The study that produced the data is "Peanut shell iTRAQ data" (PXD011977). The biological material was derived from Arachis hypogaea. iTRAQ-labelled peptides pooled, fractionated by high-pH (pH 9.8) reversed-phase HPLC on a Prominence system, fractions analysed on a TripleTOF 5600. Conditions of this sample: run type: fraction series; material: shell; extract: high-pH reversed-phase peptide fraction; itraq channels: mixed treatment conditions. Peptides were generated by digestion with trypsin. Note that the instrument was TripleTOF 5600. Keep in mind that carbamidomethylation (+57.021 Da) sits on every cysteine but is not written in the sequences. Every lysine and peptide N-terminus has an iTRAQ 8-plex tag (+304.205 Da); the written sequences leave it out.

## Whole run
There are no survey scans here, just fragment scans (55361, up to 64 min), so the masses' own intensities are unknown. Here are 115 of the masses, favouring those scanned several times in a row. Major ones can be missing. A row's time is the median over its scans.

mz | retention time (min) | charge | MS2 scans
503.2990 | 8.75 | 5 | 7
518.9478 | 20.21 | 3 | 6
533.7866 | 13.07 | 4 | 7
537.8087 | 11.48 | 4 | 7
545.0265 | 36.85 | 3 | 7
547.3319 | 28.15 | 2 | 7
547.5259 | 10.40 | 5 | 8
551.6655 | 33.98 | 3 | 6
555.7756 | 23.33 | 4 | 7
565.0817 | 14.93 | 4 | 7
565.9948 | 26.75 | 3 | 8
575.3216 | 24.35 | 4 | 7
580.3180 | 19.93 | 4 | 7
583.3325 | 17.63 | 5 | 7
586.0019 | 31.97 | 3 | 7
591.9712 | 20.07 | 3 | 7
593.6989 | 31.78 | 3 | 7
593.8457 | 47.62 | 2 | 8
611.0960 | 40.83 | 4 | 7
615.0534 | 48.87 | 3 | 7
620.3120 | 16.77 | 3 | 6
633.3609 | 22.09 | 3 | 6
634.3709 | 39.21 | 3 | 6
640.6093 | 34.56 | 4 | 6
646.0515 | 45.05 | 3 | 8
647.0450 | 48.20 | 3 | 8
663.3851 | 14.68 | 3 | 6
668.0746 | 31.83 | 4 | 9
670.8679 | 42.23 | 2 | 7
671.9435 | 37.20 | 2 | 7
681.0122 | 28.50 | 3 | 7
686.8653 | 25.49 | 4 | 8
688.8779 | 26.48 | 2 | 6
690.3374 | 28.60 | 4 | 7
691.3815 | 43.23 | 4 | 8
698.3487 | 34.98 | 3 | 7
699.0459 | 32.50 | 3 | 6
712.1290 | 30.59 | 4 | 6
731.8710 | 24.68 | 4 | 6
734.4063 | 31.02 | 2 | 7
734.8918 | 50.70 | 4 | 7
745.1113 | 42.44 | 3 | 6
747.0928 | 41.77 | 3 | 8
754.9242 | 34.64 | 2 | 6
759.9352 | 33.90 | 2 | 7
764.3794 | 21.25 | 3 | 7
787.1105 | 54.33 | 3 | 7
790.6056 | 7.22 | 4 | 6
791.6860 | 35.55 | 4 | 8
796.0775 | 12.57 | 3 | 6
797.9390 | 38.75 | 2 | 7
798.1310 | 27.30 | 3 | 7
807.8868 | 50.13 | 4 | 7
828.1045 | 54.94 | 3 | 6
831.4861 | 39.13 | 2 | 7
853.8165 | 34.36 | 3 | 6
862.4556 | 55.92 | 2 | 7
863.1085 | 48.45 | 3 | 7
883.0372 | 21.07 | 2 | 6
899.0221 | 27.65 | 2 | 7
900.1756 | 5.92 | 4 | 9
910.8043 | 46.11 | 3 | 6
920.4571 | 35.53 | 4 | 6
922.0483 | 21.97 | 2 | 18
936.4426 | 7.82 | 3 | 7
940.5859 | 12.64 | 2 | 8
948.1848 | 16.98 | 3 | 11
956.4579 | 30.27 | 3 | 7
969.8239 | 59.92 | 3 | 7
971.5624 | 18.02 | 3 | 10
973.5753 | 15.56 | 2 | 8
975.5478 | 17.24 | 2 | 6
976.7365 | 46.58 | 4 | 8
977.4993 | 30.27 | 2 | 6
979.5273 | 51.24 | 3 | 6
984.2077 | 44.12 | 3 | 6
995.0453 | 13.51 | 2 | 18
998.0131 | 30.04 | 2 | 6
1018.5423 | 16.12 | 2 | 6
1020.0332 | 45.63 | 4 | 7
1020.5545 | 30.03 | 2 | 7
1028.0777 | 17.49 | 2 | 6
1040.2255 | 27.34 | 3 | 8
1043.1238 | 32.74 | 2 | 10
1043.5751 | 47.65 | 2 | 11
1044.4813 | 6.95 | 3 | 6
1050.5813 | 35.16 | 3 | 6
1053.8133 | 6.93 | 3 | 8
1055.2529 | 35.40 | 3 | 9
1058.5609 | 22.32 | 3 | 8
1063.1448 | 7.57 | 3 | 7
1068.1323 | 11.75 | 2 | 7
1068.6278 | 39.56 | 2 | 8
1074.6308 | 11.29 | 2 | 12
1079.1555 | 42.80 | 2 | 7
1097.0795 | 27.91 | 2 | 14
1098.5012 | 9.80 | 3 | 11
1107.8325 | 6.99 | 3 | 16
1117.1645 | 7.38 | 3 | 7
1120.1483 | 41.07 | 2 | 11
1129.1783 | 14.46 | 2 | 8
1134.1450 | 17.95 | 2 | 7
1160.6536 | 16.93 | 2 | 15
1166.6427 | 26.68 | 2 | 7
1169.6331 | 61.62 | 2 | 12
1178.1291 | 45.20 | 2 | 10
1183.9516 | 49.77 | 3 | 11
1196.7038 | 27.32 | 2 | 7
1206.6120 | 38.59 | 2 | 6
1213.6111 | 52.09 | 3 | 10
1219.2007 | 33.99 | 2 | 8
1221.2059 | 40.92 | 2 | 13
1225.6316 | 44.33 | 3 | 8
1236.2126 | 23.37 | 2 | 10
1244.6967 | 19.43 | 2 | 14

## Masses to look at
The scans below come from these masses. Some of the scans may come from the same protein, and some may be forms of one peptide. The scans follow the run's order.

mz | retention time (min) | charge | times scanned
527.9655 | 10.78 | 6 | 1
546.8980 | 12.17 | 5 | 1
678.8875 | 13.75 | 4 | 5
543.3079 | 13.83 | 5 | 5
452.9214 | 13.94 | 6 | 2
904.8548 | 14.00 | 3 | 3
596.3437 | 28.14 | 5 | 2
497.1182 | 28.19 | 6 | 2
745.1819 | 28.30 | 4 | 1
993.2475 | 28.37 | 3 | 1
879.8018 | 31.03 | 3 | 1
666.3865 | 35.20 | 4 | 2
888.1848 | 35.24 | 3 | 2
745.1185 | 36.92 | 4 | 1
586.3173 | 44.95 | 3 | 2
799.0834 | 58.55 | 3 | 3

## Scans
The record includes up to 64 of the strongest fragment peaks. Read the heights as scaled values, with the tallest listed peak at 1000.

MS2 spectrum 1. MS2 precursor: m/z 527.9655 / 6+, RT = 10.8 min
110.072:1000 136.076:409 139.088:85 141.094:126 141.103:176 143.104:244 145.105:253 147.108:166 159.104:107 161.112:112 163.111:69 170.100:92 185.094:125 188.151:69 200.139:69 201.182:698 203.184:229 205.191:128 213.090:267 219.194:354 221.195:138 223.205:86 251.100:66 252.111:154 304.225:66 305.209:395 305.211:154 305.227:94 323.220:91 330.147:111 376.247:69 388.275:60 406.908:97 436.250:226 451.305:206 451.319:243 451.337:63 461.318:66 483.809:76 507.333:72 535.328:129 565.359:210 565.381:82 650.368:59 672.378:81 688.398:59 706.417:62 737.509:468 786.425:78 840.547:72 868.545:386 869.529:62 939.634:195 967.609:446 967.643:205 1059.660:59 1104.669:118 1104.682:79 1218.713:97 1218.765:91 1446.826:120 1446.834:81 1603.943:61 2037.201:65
Fragment assignments:
y1 +K	451.319
y2 +N	565.359
b1 +K	737.509
b2 +M	868.545
b3 +V	967.609
b4 +H	1104.682
b5 +N	1218.713
b5³⁺	406.908
b7 +ID	1446.834
b10 +ASK	2037.201
a2	840.547
a3	939.634
H immonium	110.072
Y immonium	136.076
whole tag	305.211
Suggested sequence: KMVHNIDASKPDYSVNK (99%)
Protein: a variant or close relative of Cupin type-1 domain-containing protein (Ahy_A03g010686, A0A445DN63)

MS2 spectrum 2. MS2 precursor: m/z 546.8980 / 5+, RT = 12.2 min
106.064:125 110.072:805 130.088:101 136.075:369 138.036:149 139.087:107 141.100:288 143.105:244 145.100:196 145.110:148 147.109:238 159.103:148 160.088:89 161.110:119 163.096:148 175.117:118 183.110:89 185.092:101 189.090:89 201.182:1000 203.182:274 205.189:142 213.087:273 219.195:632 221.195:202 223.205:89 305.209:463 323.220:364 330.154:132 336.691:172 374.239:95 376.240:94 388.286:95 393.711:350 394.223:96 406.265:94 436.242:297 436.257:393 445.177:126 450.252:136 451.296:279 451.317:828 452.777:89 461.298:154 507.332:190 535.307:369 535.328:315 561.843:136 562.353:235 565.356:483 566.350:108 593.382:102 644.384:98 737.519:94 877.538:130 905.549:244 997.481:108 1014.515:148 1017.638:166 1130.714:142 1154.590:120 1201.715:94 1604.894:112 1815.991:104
Compared with scan 1, this peptide measures about 432.30 Da lighter. Shared peaks include that scan's y1 and y2. Shifted by that mass: that scan's b2 to 436.257 (b1 here), b10 to 1604.894 (b9 here).
Fragment assignments:
y1 +K	451.317
y2 +N	565.356
y4²⁺ +SV	376.240
b1 +M	436.257
b2 +V	535.328
b3²⁺ +H	336.691
b4²⁺ +N	393.711
b5²⁺ +I	450.252
b6 +D	1014.515
b9 +ASK	1604.894
b8-H2O	1154.590
a2	507.332
a3	644.384
H immonium	110.072
Y immonium	136.075
whole tag	305.209
Suggested sequence: MVHNIDASKPDYSVNK (99%)
Protein: a variant or close relative of Cupin type-1 domain-containing protein (Ahy_A03g010686, A0A445DN63)

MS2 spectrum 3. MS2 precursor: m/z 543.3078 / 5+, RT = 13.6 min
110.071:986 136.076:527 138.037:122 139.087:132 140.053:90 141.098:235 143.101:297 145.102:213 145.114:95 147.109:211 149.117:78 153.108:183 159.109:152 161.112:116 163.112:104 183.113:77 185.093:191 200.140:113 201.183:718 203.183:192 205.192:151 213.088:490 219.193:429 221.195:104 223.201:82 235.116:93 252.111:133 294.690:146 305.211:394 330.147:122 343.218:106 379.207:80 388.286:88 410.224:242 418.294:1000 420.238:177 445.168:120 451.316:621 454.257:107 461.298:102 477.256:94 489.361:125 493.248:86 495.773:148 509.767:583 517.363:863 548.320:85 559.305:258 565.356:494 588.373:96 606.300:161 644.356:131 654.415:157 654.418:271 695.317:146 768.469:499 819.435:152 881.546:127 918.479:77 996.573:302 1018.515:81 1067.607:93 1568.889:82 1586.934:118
Fragment assignments:
y1 +K	451.316
y2 +N	565.356
b1 +L	418.294
b2 +V	517.363
b3 +H	654.418
b4 +N	768.469
b5 +I	881.546
b6 +D	996.573
b7 +A	1067.607
b9 +SK	1586.934
a2	489.361
H immonium	110.071
Y immonium	136.076
whole tag	305.211
Suggested sequence: LVHNIDASKPDYSVNK (99%)
Protein: Cupin type-1 domain-containing protein (Ahy_A03g010686, A0A445DN63)

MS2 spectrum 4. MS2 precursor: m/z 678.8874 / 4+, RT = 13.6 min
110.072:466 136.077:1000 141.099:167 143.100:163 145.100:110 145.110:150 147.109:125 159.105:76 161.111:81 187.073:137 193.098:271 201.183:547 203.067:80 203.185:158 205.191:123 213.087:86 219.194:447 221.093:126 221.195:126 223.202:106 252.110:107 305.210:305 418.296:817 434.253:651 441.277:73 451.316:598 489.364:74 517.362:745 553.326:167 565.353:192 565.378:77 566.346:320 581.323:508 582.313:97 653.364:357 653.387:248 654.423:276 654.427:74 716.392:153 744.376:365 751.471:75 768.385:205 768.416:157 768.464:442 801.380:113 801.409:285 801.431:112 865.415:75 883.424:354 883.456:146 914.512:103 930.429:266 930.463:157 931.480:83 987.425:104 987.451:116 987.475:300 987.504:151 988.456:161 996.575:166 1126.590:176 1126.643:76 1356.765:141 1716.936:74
The same neutral mass as scan 3, in a different charge state and at about the same time. The peaks in common include scan 3's b1, b2, b3, b4, b6, y1 and y2.
Fragment assignments:
y1 +K	451.316
y2 +N	565.353
y5 +YSV	914.512
y7 +PD	1126.590
b1 +L	418.296
b2 +V	517.362
b3 +H	654.423
b4 +N	768.464
b5²⁺ +I	441.277
b6 +D	996.575
a2	489.364
precursor²⁺	1356.765
H immonium	110.072
Y immonium	136.077
whole tag	305.210
Suggested sequence: LVHNIDASKPDYSVNK (99%)
Protein: Cupin type-1 domain-containing protein (Ahy_A03g010686, A0A445DN63)

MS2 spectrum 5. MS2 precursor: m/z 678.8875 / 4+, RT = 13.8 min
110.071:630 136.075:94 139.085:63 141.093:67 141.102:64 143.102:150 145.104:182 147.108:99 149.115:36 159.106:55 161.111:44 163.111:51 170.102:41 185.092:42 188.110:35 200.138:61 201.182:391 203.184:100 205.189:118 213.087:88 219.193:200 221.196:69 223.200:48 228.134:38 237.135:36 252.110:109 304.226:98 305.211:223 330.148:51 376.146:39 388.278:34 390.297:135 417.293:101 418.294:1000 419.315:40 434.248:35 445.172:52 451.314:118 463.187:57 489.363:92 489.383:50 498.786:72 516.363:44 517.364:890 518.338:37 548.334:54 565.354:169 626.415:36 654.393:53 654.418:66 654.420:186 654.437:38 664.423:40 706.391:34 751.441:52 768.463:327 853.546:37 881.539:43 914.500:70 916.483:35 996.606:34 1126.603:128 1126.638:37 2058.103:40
Same precursor as scan 4 and at about the same time. Recurring here: that scan's b1, b2, b3, b4, y1, y2, y5 and y7.
Fragment assignments:
y1 +K	451.314
y2 +N	565.354
y3 +V	664.423
y5 +YS	914.500
y7 +PD	1126.603
y11²⁺	916.483
b1 +L	418.294
b2 +V	517.364
b3 +H	654.420
b4 +N	768.463
b5 +I	881.539
b6²⁺ +D	498.786
y2-NH3	548.334
b4-NH3	751.441
a1	390.297
a2	489.363
a3	626.415
a5	853.546
PD-CO internal	185.092
NI-CO internal	200.138
PD internal	213.087
NI internal	228.134
VH internal	237.135
PDY internal	376.146
H immonium	110.071
Y immonium	136.075
whole tag	305.211
Suggested sequence: LVHNIDASKPDYSVNK (99%)
Protein: Cupin type-1 domain-containing protein (Ahy_A03g010686, A0A445DN63)

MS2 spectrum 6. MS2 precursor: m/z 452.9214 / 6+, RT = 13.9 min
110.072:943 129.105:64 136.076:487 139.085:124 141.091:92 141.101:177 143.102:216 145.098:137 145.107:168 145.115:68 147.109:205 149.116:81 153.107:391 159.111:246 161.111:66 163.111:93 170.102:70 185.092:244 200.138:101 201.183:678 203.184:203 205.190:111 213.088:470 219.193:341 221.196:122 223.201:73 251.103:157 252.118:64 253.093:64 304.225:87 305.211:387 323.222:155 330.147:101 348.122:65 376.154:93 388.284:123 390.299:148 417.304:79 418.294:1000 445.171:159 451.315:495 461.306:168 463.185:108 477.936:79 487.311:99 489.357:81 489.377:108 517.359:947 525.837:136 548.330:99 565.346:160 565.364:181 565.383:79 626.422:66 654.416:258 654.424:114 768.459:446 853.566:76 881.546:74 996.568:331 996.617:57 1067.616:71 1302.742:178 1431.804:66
The same neutral mass as scan 3, at another charge and at about the same time. Shared peaks include that scan's b2, b3, b4, b5, b6, b7, y1 and y2.
Fragment assignments:
y1 +K	451.315
y2 +N	565.364
b1 +L	418.294
b2 +V	517.359
b3 +H	654.424
b4 +N	768.459
b5 +I	881.546
b6 +D	996.568
b7 +A	1067.616
y2-NH3	548.330
a1	390.299
a2	489.377
a3	626.422
PD-CO internal	185.092
PD internal	213.088
YS internal	251.103
H immonium	110.072
Y immonium	136.076
whole tag	305.211
Suggested sequence: LVHNIDASKPDYSVNK (99%)
Protein: Cupin type-1 domain-containing protein (Ahy_A03g010686, A0A445DN63)

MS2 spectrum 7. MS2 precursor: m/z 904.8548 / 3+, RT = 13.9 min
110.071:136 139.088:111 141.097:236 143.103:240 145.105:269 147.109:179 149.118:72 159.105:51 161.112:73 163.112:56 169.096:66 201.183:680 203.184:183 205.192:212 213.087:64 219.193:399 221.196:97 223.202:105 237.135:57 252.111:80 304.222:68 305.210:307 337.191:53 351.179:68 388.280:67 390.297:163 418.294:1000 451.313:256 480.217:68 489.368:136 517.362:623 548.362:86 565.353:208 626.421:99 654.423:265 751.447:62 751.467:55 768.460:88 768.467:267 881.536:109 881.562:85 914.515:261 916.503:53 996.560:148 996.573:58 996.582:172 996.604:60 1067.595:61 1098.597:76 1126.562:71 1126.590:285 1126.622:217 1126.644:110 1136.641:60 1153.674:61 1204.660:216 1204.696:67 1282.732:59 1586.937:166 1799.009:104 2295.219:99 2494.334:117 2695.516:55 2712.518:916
Same neutral mass as scan 5, in a different charge state and at about the same time. Shared peaks include scan 5's b2, b3, b4, y1, y2, y5, y7 and y11²⁺.
Fragment assignments:
y1 +K	451.313
y2 +N	565.353
y4 +SV	751.467
y5 +Y	914.515
y7 +PD	1126.590
y11²⁺	916.503
y14²⁺ +HNI	1098.597
y15 +V	2295.219
b1 +L	418.294
b2 +V	517.362
b3 +H	654.423
b4 +N	768.467
b5 +I	881.562
b6 +D	996.582
b7 +A	1067.595
b9 +SK	1586.937
b11 +PD	1799.009
b4-NH3	751.447
b8-H2O	1136.641
a1	390.297
a2	489.368
a3	626.421
precursor	2712.518
PD internal	213.087
VH internal	237.135
HNID internal	480.217
H immonium	110.071
whole tag	305.210
Suggested sequence: LVHNIDASKPDYSVNK (99%)
Protein: Cupin type-1 domain-containing protein (Ahy_A03g010686, A0A445DN63)

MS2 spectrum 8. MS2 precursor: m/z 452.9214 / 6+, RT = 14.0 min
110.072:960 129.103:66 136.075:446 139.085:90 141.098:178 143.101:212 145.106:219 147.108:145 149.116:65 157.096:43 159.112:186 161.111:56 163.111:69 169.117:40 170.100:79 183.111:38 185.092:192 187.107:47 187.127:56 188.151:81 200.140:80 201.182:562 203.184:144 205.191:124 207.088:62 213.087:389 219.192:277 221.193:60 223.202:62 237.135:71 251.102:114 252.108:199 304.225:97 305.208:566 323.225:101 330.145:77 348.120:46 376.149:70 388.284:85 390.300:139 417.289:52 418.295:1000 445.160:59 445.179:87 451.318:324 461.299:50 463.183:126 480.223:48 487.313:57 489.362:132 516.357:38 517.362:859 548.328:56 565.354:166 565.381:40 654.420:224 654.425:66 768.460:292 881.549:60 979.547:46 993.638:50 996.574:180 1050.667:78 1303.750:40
Same precursor as scan 6 and at about the same time. Recurring here: that scan's b1, b2, b3, b4, b5, b6, y1 and y2.
Fragment assignments:
y1 +K	451.318
y2 +N	565.354
b1 +L	418.295
b2 +V	517.362
b3 +H	654.425
b4 +N	768.460
b5 +I	881.549
b6 +D	996.574
y2-NH3	548.328
b6-NH3	979.547
a1	390.300
a2	489.362
SV-CO internal	159.112
PD-CO internal	185.092
SV internal	187.107
PD internal	213.087
VH internal	237.135
YS internal	251.102
HN internal	252.108
PDY internal	376.149
PDYS internal	463.183
H immonium	110.072
Y immonium	136.075
Suggested sequence: LVHNIDASKPDYSVNK (99%)
Protein: Cupin type-1 domain-containing protein (Ahy_A03g010686, A0A445DN63)

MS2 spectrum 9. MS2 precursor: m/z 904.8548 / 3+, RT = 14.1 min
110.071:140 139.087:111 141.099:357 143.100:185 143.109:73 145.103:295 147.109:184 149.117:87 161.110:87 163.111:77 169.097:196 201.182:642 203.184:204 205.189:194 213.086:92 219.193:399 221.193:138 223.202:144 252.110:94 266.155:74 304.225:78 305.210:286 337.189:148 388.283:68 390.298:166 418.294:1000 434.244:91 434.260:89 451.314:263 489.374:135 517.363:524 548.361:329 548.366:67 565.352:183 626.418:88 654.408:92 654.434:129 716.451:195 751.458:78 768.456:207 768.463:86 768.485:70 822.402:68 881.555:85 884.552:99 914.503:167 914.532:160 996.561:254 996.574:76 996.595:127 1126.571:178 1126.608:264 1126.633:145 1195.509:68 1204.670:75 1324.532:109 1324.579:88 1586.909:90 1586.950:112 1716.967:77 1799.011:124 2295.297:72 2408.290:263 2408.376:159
Same precursor as scan 7 and at about the same time. Shared peaks include that scan's b6, b9, b11, y1, y2, y4, y5 and y7.
Fragment assignments:
y1 +K	451.314
y2 +N	565.352
y4 +SV	751.458
y5 +Y	914.532
y7 +PD	1126.608
y10 +ASK	1716.967
y15	2295.297
b1 +L	418.294
b2 +V	517.363
b3 +H	654.434
b4 +N	768.463
b5 +I	881.555
b6 +D	996.574
b9 +ASK	1586.950
b11 +PD	1799.011
a1	390.298
a2	489.374
a3	626.418
H immonium	110.071
whole tag	305.210
Suggested sequence: LVHNIDASKPDYSVNK (99%)
Protein: Cupin type-1 domain-containing protein (Ahy_A03g010686, A0A445DN63)

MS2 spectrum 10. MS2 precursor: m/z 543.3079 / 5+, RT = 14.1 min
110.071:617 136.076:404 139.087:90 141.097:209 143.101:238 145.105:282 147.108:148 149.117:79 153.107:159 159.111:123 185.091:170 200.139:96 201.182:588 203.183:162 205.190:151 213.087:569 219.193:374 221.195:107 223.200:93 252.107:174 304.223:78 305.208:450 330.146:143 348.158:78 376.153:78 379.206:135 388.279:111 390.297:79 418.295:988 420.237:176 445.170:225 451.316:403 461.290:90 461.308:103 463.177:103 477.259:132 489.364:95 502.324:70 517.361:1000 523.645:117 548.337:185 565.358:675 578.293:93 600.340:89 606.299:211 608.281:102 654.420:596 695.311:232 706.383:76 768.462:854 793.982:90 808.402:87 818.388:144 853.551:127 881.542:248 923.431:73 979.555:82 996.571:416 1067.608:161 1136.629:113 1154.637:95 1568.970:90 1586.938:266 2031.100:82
Same precursor as scan 3. The peaks in common include scan 3's b3, b4, b5, b6, b7, b9, y1 and y2.
Fragment assignments:
y1 +K	451.316
y2 +N	565.358
b1 +L	418.295
b2 +V	517.361
b3 +H	654.420
b4 +N	768.462
b5 +I	881.542
b6 +D	996.571
b7 +A	1067.608
b8 +S	1154.637
b9 +K	1586.938
b11³⁺ +PD	600.340
y2-NH3	548.337
b8-H2O	1136.629
b13-H2O	2031.100
a1	390.297
a2	489.364
a5	853.551
PD-CO internal	185.091
PD internal	213.087
HN internal	252.107
PDYS internal	463.177
H immonium	110.071
Y immonium	136.076
whole tag	305.208
Suggested sequence: LVHNIDASKPDYSVNK (99%)
Protein: Cupin type-1 domain-containing protein (Ahy_A03g010686, A0A445DN63)

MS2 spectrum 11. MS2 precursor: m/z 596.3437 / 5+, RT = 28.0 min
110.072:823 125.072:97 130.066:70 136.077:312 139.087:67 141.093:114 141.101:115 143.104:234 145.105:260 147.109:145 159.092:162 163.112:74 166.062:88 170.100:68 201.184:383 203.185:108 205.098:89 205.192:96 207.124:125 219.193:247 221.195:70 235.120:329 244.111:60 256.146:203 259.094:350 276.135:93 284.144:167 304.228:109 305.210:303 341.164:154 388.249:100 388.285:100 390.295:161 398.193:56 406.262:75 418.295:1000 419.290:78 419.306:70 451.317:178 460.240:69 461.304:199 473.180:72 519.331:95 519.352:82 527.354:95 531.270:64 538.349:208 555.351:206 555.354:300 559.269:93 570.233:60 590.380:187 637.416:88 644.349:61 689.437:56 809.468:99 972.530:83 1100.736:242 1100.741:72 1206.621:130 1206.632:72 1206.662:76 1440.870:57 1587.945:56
Fragment assignments:
y1 +K	451.317
y2 +S	538.349
y3 +V	637.416
y5 +GD	809.468
y6 +Y	972.530
y8 +PH	1206.632
b1 +L	418.295
b2 +H	555.354
b4 +LK	1100.741
b7 +PWG	1440.870
b8 +F	1587.945
a1	390.295
a2	527.354
GFA internal	276.135
HYGD internal	473.180
PWGFA internal	559.269
PHYGD internal	570.233
H immonium	110.072
Y immonium	136.077
W immonium	159.092
whole tag	305.210
Suggested sequence: LHLKPWGFALPHYGDVSK (99%)
Protein: Cupin type-1 domain-containing protein (Ahy_A03g010686, A0A445DN63)

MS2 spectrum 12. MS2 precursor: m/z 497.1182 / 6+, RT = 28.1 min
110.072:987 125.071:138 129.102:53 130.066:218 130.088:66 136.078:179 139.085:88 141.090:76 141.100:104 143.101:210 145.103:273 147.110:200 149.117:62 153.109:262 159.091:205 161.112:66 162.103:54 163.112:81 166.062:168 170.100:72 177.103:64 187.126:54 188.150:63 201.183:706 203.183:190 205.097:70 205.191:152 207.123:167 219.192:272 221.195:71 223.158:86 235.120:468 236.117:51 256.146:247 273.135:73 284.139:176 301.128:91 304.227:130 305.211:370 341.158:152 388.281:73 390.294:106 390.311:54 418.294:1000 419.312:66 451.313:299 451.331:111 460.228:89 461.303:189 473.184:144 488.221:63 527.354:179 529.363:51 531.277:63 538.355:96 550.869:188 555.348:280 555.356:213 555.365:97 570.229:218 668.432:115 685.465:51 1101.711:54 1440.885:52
Same neutral mass as scan 11, at another charge and at about the same time. The peaks in common include that scan's b1, b2, b7, y1 and y2.
Fragment assignments:
y1 +K	451.313
y2 +S	538.355
b1 +L	418.294
b2 +H	555.356
b3 +L	668.432
b4²⁺ +K	550.869
b7 +PWG	1440.885
a1	390.294
a2	527.354
PWG internal	341.158
PHYGD internal	570.229
H immonium	110.072
Y immonium	136.078
W immonium	159.091
whole tag	305.211
Suggested sequence: LHLKPWGFALPHYGDVSK (90%)
Protein: Cupin type-1 domain-containing protein (Ahy_A03g010686, A0A445DN63)

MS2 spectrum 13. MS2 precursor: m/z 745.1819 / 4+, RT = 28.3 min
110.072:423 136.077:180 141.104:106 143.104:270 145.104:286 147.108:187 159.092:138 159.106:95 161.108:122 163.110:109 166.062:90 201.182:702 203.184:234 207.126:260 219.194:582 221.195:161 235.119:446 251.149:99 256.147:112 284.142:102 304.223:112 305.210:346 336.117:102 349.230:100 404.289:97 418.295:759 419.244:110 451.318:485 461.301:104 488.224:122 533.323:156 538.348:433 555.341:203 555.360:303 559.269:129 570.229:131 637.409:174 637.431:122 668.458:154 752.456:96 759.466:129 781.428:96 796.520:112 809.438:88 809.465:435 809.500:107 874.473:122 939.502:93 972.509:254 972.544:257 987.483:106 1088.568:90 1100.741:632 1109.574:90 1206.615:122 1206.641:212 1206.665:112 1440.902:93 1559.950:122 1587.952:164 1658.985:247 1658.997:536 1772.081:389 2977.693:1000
The same neutral mass as scan 11, in a different charge state and at about the same time. The peaks in common include that scan's b7, b8, y1, y2, y3, y5, y6 and y8.
Fragment assignments:
y1 +K	451.318
y2 +S	538.348
y3 +V	637.409
y4 +D	752.456
y5 +G	809.465
y6 +Y	972.544
y7 +H	1109.574
y8 +P	1206.641
y14²⁺	939.502
b1 +L	418.295
b2 +H	555.360
b4 +LK	1100.741
b7 +PWG	1440.902
b8 +F	1587.952
b9 +A	1658.997
b10 +L	1772.081
PH-CO internal	207.126
PH internal	235.119
HL internal	251.149
PW-CO internal	256.147
PW internal	284.142
YGD internal	336.117
PWGFA internal	559.269
PHYGD internal	570.229
H immonium	110.072
Y immonium	136.077
W immonium	159.092
whole tag	305.210
Suggested sequence: LHLKPWGFALPHYGDVSK (99%)
Protein: Cupin type-1 domain-containing protein (Ahy_A03g010686, A0A445DN63)

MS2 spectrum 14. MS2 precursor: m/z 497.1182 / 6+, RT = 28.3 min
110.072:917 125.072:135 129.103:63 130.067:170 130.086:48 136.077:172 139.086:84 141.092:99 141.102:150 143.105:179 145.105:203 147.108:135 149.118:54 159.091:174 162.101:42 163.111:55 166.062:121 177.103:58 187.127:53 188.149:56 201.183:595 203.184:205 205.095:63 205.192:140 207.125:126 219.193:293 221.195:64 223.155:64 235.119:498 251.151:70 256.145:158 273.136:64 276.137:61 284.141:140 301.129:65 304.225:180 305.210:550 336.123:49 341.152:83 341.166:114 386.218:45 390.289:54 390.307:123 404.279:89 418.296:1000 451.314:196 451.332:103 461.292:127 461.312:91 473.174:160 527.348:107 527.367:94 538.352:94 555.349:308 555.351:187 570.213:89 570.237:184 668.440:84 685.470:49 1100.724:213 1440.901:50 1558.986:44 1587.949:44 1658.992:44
Same precursor as scan 12 and at about the same time. Recurring here: that scan's b1, b2, b3, b7, y1 and y2.
Fragment assignments:
y1 +K	451.314
y2 +S	538.352
b1 +L	418.296
b2 +H	555.351
b3 +L	668.440
b4 +K	1100.724
b7 +PWG	1440.901
b8 +F	1587.949
b9 +A	1658.992
a1	390.307
a2	527.367
HYGD internal	473.174
H immonium	110.072
Y immonium	136.077
W immonium	159.091
whole tag	305.210
Suggested sequence: LHLKPWGFALPHYGDVSK (99%)
Protein: Cupin type-1 domain-containing protein (Ahy_A03g010686, A0A445DN63)

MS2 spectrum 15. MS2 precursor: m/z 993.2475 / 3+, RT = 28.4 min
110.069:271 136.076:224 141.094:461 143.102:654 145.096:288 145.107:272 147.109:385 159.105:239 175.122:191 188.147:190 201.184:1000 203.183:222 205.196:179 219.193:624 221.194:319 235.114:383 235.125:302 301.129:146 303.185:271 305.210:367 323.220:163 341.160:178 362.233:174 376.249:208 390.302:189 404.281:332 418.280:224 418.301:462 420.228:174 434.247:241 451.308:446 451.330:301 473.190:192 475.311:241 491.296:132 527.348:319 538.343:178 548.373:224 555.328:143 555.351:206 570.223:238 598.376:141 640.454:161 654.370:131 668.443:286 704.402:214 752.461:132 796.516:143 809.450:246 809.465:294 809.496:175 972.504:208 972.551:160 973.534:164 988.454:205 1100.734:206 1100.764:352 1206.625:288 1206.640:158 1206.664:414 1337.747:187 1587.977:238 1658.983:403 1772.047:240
Same neutral mass as scan 13, in a different charge state and at about the same time. Shared peaks include scan 13's b2, b4, b8, b9, y2, y4, y5 and y8.
Fragment assignments:
y2 +SK	538.343
y4 +DV	752.461
y5 +G	809.465
y8 +PHY	1206.640
b1 +L	418.301
b2 +H	555.351
b3 +L	668.443
b4 +K	1100.734
b8	1587.977
b9 +A	1658.983
a1	390.302
a3	640.454
H immonium	110.069
Y immonium	136.076
whole tag	305.210
Suggested sequence: LHLKPWGFALPHYGDVSK (99%)
Protein: Cupin type-1 domain-containing protein (Ahy_A03g010686, A0A445DN63)

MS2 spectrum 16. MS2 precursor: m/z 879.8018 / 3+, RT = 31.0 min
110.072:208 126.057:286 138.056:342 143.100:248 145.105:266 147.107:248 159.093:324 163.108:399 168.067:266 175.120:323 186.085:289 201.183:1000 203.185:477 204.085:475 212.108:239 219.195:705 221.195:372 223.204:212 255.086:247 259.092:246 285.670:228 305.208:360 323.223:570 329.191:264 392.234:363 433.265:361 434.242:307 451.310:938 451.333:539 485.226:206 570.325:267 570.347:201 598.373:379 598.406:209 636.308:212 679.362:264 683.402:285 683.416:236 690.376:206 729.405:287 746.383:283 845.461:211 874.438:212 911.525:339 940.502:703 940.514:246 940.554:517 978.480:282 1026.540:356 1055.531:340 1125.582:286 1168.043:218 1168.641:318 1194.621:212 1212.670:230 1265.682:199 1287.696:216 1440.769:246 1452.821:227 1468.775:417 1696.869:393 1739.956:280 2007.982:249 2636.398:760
Fragment assignments:
y1 +K	451.310
y8	1212.670
b1 +Q	433.265
b2 +H	570.325
b2²⁺	285.670
b6	940.502
y9-H2O	1265.682
H immonium	110.072
Suggested sequence: QHGNAQRGNSASHQNPTPK (90%)
Protein: Uncharacterized protein (Ahy_B03g066399, A0A445A3W0)

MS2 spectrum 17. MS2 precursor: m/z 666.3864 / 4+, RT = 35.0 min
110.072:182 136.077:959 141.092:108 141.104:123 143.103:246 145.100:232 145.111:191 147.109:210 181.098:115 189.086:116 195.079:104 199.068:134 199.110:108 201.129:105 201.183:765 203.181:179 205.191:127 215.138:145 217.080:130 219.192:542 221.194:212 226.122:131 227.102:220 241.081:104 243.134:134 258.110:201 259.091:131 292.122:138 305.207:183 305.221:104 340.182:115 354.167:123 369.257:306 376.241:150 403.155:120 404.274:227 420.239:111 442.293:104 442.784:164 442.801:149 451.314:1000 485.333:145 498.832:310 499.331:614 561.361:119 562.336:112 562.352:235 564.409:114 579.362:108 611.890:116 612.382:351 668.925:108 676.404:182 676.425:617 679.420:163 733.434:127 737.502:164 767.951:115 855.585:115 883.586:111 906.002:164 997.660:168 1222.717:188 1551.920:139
Fragment assignments:
y1 +K	451.314
y2 +L	564.409
y3 +D	679.420
b1 +V	404.274
Y immonium	136.077
Suggested sequence: VLGKLDGVESYDVDLK (90%)
Protein: Copper transport protein (Ahy_A09g042585, A0A444XRZ2)

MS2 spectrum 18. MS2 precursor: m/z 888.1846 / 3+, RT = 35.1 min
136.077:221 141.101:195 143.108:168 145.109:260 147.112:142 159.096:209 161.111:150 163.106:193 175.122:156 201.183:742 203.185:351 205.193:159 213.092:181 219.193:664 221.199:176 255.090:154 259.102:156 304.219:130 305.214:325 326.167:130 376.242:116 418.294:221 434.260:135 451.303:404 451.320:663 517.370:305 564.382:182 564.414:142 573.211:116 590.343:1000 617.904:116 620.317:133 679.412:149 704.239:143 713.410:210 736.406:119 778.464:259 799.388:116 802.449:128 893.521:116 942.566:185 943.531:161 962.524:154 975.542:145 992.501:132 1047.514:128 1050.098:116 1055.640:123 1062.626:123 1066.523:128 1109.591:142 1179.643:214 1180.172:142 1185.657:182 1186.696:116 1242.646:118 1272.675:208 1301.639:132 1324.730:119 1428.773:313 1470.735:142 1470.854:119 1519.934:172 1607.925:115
Fragment assignments:
y1 +K	451.320
y2 +L	564.414
y5 +DVD	893.521
y8 +ESY	1272.675
y10 +GV	1428.773
b2 +VL	517.370
b6²⁺	617.904
b9 +GVE	1519.934
b14²⁺	1050.098
Y immonium	136.077
whole tag	305.214
Suggested sequence: VLGKLDGVESYDVDLK (90%)
Protein: Copper transport protein (Ahy_A09g042585, A0A444XRZ2)

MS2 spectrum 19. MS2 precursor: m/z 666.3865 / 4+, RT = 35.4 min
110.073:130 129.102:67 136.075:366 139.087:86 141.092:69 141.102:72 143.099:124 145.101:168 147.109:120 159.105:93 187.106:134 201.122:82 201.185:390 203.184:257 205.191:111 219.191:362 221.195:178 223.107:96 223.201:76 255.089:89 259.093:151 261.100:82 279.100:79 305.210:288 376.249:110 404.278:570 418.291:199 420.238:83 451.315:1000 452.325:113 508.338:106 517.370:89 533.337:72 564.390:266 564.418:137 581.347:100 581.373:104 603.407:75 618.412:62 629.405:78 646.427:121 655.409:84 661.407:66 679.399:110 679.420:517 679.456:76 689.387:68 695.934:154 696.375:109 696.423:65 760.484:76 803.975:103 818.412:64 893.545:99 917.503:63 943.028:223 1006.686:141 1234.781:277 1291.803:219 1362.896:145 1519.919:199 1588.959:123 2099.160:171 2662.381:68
The same precursor as scan 17 and at about the same time. Shared peaks include scan 17's b1, y1 and y3.
Fragment assignments:
y1 +K	451.315
y2 +L	564.390
y3 +D	679.420
b1 +V	404.278
b2 +L	517.370
b4 +GK	1006.686
b6 +LD	1234.781
b7 +G	1291.803
b8²⁺ +V	695.934
b9 +E	1519.919
b10²⁺ +S	803.975
b12²⁺ +YD	943.028
b14 +VD	2099.160
y3-H2O	661.407
y4-H2O	760.484
b10-H2O	1588.959
LGK internal	603.407
Y immonium	136.075
whole tag	305.210
Suggested sequence: VLGKLDGVESYDVDLK (99%)
Protein: Copper transport protein (Ahy_A09g042585, A0A444XRZ2)

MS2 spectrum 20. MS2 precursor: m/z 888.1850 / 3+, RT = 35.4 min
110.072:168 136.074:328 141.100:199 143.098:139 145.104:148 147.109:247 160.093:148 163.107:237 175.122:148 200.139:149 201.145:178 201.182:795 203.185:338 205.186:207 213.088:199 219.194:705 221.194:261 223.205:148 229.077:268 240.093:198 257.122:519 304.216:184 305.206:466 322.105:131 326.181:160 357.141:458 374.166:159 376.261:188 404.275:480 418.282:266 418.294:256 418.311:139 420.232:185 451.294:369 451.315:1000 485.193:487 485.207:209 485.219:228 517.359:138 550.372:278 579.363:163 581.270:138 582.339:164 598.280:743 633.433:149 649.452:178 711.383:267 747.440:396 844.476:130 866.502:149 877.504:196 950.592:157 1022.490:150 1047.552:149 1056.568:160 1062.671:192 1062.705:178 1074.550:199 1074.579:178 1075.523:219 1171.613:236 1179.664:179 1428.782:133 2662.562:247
Same neutral mass as scan 19, in a different charge state and at about the same time. The peaks in common include scan 19's b1, b2 and y1.
Fragment assignments:
y1 +K	451.315
y6	1056.568
b1 +V	404.275
b2 +L	517.359
Y immonium	136.074
Suggested sequence: VLGKLDGVESYDVDLK (90%)
Protein: Copper transport protein (Ahy_A09g042585, A0A444XRZ2)

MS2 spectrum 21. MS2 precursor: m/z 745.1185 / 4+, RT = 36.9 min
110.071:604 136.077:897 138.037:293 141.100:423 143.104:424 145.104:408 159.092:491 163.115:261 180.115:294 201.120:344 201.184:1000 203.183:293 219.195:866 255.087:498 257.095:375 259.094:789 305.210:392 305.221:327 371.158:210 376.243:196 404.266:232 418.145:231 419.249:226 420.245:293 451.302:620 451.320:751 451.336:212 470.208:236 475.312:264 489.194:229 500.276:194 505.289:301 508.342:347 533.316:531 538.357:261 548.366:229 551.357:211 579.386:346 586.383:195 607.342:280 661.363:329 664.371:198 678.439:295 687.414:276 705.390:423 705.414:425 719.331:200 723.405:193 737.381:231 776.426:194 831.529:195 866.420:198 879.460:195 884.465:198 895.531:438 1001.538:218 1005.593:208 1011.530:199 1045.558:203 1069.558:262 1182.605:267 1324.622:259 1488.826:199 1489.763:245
Fragment assignments:
y1 +K	451.320
y2 +S	538.357
y5 +PM[Oxidation]L	895.531
y10	1489.763
b1 +A	376.243
b2 +E	505.289
b4 +TV	705.414
b11	1324.622
y5-CH4SO	831.529
y7-CH4SO	1005.593
Y immonium	136.077
W immonium	159.092
whole tag	305.210
Suggested sequence: AETVFEGDGGGYYAWSSPM[Oxidation]LSK isolated at M+1 (75%) or AETVFEGDGGGYYAWSSP[Oxidation]MLSK isolated at M+1 (5%) or none of these (20%)
Protein: Cupin type-1 domain-containing protein (Ahy_A03g010686, A0A445DN63)

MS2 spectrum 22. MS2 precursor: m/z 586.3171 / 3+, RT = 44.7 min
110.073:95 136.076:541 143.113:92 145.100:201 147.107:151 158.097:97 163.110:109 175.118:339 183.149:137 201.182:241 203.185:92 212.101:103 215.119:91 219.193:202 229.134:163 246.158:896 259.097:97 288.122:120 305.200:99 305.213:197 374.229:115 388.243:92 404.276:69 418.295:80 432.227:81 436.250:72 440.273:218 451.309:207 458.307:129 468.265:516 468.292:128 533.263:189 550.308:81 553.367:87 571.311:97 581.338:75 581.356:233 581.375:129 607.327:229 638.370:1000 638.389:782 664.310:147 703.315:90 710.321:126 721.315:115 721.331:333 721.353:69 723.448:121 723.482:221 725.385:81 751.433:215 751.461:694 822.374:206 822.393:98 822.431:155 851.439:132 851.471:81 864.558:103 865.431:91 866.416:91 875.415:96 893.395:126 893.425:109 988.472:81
Fragment assignments:
y1 +R	175.118
y2 +A	246.158
y4 +AD	432.227
y5 +T	533.263
y6 +M	664.310
y7 +G	721.331
y8 +T	822.374
y9 +A	893.425
b2 +YL	581.356
b3 +G	638.389
b4 +L	751.461
b5 +L	864.558
y2-NH3	229.134
y7-H2O	703.315
y9-H2O	875.415
y10-H2O	988.472
a1	440.273
a2	553.367
TAD internal	288.122
Y immonium	136.076
whole tag	305.213
Suggested sequence: YLGLLATGMTADAR (99%)
Protein: Proteasome subunit alpha type (Ahy_A01g004655, A0A445ANY1)

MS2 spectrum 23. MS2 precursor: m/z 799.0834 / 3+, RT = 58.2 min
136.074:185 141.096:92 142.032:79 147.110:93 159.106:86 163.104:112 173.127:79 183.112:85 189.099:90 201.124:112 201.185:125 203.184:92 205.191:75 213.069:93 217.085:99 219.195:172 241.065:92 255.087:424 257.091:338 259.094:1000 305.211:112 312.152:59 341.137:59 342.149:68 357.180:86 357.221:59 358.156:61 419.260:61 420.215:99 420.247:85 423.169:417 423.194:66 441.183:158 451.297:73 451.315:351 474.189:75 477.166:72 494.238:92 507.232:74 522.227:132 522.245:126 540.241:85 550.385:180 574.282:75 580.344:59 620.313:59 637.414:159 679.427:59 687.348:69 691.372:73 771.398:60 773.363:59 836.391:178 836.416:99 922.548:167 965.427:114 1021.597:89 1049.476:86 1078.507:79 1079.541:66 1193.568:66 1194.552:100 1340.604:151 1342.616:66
Fragment assignments: -
Suggested sequence: not identified

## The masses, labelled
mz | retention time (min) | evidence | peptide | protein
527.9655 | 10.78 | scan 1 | KMVHNIDASKPDYSVNK | a variant or close relative of Cupin type-1 domain-containing protein (A0A445DN63)
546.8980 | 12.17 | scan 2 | MVHNIDASKPDYSVNK | a variant or close relative of Cupin type-1 domain-containing protein (A0A445DN63)
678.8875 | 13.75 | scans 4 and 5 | LVHNIDASKPDYSVNK | Cupin type-1 domain-containing protein (A0A445DN63)
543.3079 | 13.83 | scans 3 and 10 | LVHNIDASKPDYSVNK | Cupin type-1 domain-containing protein (A0A445DN63)
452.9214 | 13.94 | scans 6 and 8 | LVHNIDASKPDYSVNK | Cupin type-1 domain-containing protein (A0A445DN63)
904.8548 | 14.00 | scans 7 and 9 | LVHNIDASKPDYSVNK | Cupin type-1 domain-containing protein (A0A445DN63)
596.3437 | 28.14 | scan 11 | LHLKPWGFALPHYGDVSK | Cupin type-1 domain-containing protein (A0A445DN63)
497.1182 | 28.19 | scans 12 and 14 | LHLKPWGFALPHYGDVSK | Cupin type-1 domain-containing protein (A0A445DN63)
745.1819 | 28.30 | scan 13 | LHLKPWGFALPHYGDVSK | Cupin type-1 domain-containing protein (A0A445DN63)
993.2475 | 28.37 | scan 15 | LHLKPWGFALPHYGDVSK | Cupin type-1 domain-containing protein (A0A445DN63)
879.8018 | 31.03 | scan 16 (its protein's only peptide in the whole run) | QHGNAQRGNSASHQNPTPK | Uncharacterized protein (A0A445A3W0) (rests on one peptide)
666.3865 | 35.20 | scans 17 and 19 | VLGKLDGVESYDVDLK | Copper transport protein (A0A444XRZ2)
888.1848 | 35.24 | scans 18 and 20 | VLGKLDGVESYDVDLK | Copper transport protein (A0A444XRZ2)
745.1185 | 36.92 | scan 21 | AETVFEGDGGGYYAWSSPM[Oxidation]LSK isolated at M+1 (site uncertain) | Cupin type-1 domain-containing protein (A0A445DN63)
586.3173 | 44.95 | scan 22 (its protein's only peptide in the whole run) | YLGLLATGMTADAR | Proteasome subunit alpha type (A0A445ANY1) (rests on one peptide)
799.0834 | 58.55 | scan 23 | no label | -

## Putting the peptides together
- Scans 1, 2, 3, 4, 5, 6, 7, 8, 9, 10, 11, 12, 13, 14, 15 and 21: 5 peptides of Cupin type-1 domain-containing protein (Ahy_A03g010686, A0A445DN63) or of its close relatives.